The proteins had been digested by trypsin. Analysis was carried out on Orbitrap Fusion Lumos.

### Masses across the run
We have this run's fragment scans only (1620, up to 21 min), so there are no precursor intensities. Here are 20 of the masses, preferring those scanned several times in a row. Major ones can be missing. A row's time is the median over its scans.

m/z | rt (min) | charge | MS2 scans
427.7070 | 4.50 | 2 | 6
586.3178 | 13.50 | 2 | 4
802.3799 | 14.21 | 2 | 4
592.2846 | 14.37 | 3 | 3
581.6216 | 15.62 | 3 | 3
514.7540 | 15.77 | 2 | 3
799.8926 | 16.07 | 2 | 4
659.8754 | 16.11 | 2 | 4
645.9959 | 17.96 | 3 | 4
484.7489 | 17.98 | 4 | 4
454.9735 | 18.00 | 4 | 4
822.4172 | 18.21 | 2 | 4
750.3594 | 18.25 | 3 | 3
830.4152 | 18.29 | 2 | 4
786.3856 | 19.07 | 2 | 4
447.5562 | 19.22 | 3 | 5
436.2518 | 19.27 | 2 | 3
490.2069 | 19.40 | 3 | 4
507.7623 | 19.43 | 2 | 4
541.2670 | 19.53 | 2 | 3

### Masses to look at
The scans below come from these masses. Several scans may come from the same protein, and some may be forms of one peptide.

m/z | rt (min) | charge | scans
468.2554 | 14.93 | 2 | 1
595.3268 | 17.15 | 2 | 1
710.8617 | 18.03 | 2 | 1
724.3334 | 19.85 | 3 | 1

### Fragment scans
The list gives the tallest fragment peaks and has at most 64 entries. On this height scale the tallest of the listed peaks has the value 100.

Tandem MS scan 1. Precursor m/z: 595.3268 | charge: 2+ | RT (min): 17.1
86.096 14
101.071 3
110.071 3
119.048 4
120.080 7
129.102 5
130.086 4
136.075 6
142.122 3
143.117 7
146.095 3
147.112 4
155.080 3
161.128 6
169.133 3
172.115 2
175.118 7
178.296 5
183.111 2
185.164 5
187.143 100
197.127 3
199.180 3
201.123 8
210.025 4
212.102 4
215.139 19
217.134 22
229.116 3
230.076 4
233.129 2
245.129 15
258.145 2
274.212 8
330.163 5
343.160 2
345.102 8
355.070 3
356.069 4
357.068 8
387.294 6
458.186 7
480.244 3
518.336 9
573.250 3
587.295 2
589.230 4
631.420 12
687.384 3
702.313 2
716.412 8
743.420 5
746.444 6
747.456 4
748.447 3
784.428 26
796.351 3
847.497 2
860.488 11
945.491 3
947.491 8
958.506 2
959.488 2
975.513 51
Assignment: no confident match

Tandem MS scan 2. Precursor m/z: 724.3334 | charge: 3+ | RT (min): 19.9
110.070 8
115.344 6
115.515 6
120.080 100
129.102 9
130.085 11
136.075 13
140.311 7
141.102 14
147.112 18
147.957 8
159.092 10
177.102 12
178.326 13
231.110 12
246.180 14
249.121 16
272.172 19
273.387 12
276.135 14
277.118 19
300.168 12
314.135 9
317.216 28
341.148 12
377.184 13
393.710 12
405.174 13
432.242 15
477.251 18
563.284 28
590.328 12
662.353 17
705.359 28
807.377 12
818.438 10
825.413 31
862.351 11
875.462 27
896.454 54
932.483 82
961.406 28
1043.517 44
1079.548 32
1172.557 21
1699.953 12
Assignment: LWVDAC(cam)SEMFGGLDIC(cam)AVK - secure
Assigned peaks:
110.070 8 unassigned
115.344 6 unassigned
115.515 6 unassigned
120.080 100 imm. F
129.102 9 y1-H2O
130.085 11 y1-NH3
136.075 13 unassigned
140.311 7 unassigned
141.102 14 unassigned
147.112 18 y1
147.957 8 unassigned
159.092 10 imm. W
177.102 12 unassigned
178.326 13 unassigned
231.110 12 unassigned
246.180 14 y2
249.121 16 unassigned
272.172 19 a2
273.387 12 unassigned
276.135 14 unassigned
277.118 19 unassigned
300.168 12 b2
314.135 9 unassigned
317.216 28 y3
341.148 12 unassigned
377.184 13 unassigned
393.710 12 unassigned
405.174 13 unassigned
432.242 15 unassigned
477.251 18 y4
563.284 28 unassigned
590.328 12 y5
662.353 17 unassigned
705.359 28 y6
807.377 12 unassigned
818.438 10 y7
825.413 31 unassigned
862.351 11 unassigned
875.462 27 y8
896.454 54 unassigned
932.483 82 y9
961.406 28 b8
1043.517 44 unassigned
1079.548 32 y10
1172.557 21 unassigned
1699.953 12 unassigned

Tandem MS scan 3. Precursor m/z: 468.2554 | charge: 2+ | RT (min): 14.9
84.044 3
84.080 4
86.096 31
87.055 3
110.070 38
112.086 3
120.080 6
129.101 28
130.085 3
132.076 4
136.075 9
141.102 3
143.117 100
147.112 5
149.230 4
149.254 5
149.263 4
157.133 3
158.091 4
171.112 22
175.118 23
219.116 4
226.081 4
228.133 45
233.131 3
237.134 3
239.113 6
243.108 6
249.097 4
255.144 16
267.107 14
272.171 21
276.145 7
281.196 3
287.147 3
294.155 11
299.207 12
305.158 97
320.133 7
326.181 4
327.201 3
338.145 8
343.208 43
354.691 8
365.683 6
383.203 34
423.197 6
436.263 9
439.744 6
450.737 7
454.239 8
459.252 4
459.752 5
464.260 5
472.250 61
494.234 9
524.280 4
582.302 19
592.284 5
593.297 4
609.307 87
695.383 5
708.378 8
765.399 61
Assignment: none found

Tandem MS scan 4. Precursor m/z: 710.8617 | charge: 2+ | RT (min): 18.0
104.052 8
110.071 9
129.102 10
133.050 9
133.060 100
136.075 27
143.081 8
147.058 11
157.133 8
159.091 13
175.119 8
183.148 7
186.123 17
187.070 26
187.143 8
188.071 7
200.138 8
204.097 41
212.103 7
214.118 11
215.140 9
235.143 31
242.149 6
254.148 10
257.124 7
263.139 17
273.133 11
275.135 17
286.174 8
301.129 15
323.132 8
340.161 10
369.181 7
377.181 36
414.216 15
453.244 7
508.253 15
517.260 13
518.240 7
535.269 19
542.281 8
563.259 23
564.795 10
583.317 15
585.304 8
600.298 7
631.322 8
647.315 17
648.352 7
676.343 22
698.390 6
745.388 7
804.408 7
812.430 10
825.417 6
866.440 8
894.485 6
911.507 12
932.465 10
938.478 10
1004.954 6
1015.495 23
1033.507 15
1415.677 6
Assignment: YVNWIQQTIAAN - secure
From: Trypsin (P00761, Sus scrofa), a common contaminant
Assigned peaks:
104.052 8 unassigned
110.071 9 unassigned
129.102 10 unassigned
133.050 9 unassigned
133.060 100 y1
136.075 27 imm. Y
143.081 8 int(AA)
147.058 11 unassigned
157.133 8 unassigned
159.091 13 imm. W
175.119 8 unassigned
183.148 7 unassigned
186.123 17 int(VN-CO)
187.070 26 y2-NH3
187.143 8 int(TI-CO)
188.071 7 unassigned
200.138 8 unassigned
204.097 41 y2
212.103 7 unassigned
214.118 11 int(VN)
215.140 9 int(TI)
235.143 31 a2
242.149 6 int(IQ)
254.148 10 unassigned
257.124 7 y3-H2O
263.139 17 b2
273.133 11 int(NW-CO)
275.135 17 y3
286.174 8 int(TIA)
301.129 15 int(NW)
323.132 8 unassigned
340.161 10 unassigned
369.181 7 unassigned
377.181 36 b3
414.216 15 int(NWI)
453.244 7 unassigned
508.253 15 unassigned
517.260 13 unassigned
518.240 7 unassigned
535.269 19 a4
542.281 8 unassigned
563.259 23 b4
564.795 10 unassigned
583.317 15 unassigned
585.304 8 unassigned
600.298 7 y6-NH3
631.322 8 unassigned
647.315 17 unassigned
648.352 7 a5
676.343 22 b5
698.390 6 unassigned
745.388 7 y7
804.408 7 b6
812.430 10 unassigned
825.417 6 unassigned
866.440 8 unassigned
894.485 6 unassigned
911.507 12 unassigned
932.465 10 b7
938.478 10 unassigned
1004.954 6 unassigned
1015.495 23 b8-H2O
1033.507 15 b8
1415.677 6 unassigned

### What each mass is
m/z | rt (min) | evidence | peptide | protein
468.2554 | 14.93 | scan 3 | unknown | -
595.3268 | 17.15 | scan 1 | unknown | -
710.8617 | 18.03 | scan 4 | YVNWIQQTIAAN | Trypsin (P00761) of Sus scrofa, a contaminant
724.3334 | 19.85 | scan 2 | LWVDAC(cam)SEMFGGLDIC(cam)AVK | -